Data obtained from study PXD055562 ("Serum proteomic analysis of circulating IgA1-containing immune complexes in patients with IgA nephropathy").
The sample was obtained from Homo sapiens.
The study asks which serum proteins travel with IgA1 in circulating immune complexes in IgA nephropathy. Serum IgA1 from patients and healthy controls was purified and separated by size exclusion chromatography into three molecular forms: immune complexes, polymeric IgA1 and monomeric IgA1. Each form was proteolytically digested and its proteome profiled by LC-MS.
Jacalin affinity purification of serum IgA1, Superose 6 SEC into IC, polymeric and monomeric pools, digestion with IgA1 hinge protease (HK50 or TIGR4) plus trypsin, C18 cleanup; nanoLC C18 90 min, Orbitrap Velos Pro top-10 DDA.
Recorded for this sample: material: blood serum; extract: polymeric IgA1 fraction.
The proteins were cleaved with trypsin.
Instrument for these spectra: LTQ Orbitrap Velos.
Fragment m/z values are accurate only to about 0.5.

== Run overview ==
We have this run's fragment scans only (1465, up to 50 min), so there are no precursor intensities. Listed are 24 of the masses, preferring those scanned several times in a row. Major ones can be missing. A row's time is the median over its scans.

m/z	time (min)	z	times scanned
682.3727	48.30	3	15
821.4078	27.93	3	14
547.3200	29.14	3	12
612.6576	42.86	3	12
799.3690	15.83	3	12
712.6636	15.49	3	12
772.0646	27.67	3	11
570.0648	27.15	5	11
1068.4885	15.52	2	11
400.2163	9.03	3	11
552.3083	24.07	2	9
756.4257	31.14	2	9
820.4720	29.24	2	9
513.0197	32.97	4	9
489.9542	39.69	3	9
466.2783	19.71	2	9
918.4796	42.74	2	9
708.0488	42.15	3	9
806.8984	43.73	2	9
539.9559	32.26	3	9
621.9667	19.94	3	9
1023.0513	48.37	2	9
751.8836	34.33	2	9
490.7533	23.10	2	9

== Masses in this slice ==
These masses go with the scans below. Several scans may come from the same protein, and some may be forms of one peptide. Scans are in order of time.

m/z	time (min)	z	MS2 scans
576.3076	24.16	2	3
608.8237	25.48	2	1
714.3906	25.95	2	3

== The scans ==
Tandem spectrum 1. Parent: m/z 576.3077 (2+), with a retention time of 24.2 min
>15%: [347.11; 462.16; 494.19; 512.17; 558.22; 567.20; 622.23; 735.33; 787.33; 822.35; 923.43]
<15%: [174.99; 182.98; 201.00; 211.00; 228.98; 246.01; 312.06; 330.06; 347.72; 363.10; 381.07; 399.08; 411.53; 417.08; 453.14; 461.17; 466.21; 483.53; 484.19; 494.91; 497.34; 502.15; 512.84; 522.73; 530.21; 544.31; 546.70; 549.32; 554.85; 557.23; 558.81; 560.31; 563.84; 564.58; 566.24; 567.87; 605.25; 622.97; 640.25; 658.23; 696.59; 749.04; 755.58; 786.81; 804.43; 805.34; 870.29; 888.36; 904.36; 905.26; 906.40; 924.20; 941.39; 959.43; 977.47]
Assigned peaks: y(3) (417.08); y(4) (530.21); y(5) (658.23); b(4) (494.19); b(5) (622.23); b(6) (735.33); b(8) (977.47); y(5)-18 (640.25); a(4) (466.21); precursor-18(2+) (567.20)
Leading candidate: DYSKQIELR
Match probability: 0.90

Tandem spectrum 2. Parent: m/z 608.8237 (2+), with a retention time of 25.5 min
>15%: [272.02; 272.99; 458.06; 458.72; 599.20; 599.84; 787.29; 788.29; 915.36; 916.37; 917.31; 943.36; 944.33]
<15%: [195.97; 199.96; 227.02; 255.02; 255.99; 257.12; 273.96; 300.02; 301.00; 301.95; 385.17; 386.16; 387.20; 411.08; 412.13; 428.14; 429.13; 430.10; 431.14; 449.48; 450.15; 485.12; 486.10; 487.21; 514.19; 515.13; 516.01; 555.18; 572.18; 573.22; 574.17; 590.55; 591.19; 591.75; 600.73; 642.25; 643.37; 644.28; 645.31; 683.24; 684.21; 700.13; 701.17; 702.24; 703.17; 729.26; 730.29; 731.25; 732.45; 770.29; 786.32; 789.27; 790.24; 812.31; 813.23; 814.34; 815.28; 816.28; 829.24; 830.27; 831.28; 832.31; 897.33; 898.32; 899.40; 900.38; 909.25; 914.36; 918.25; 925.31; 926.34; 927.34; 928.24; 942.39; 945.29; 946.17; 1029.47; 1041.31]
Assigned peaks: -
Leading candidate: unknown

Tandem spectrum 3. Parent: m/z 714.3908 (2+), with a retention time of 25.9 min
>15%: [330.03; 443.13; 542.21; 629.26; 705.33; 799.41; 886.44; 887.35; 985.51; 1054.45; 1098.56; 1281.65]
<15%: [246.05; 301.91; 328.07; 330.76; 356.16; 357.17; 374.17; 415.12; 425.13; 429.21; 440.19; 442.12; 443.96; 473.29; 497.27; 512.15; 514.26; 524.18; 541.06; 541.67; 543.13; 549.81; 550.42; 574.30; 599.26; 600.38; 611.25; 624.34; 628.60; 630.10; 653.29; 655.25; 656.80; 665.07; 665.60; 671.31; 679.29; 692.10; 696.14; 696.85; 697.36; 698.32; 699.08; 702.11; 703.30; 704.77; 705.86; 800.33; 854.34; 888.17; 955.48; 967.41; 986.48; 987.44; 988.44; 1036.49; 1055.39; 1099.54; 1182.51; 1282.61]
Assigned peaks: y(6) (611.25); y(8) (886.44); y(10) (1054.45); b(3) (374.17); b(5) (542.21); b(9) (985.51); b(12) (1281.65); b(3)-18 (356.16); b(6)-17 (653.29); b(7)-18 (799.41); a(5) (514.26); y(4) or a(4) (443.13); precursor-18(2+) (705.33); b(5) isotope (543.13); y(8) isotope (887.35); b(9) isotope (986.48); y(10) isotope (1055.39); b(12) isotope (1282.61)
Leading candidate: M[+15.9949]PEPAKFAPAPKK
Match probability: 0.55
Other contenders: something unlisted (prob. 0.45)

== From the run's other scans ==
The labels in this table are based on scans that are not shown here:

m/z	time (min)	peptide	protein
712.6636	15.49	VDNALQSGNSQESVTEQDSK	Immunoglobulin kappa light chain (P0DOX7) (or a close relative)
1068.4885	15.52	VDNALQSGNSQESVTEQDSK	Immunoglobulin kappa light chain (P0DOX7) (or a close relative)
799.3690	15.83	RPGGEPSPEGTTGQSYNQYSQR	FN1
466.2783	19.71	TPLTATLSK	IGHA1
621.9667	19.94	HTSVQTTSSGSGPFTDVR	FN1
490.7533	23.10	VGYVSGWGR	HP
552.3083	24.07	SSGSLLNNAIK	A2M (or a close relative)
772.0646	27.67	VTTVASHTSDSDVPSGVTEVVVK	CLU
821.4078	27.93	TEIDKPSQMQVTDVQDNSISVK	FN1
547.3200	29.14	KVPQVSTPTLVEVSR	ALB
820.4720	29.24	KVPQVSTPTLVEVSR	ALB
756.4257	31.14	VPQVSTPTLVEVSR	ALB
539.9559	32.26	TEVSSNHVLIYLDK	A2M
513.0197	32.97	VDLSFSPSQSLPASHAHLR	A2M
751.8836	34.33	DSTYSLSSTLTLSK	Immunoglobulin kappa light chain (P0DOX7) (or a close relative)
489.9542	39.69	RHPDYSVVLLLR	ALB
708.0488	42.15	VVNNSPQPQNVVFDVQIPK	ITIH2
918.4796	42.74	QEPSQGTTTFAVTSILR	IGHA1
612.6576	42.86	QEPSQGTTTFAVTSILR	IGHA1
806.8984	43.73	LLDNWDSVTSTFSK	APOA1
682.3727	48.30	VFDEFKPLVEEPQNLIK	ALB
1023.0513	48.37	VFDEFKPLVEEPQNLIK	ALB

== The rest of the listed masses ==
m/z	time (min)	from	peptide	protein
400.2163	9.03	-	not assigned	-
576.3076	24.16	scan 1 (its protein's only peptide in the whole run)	DYSKQIELR	CEP135 (rests on one peptide)
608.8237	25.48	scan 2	not assigned	-
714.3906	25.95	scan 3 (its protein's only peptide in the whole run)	M[+15.9949]PEPAKFAPAPKK (uncertain)	H2BC20P (or a close relative), if the peptide is right (rests on one peptide)
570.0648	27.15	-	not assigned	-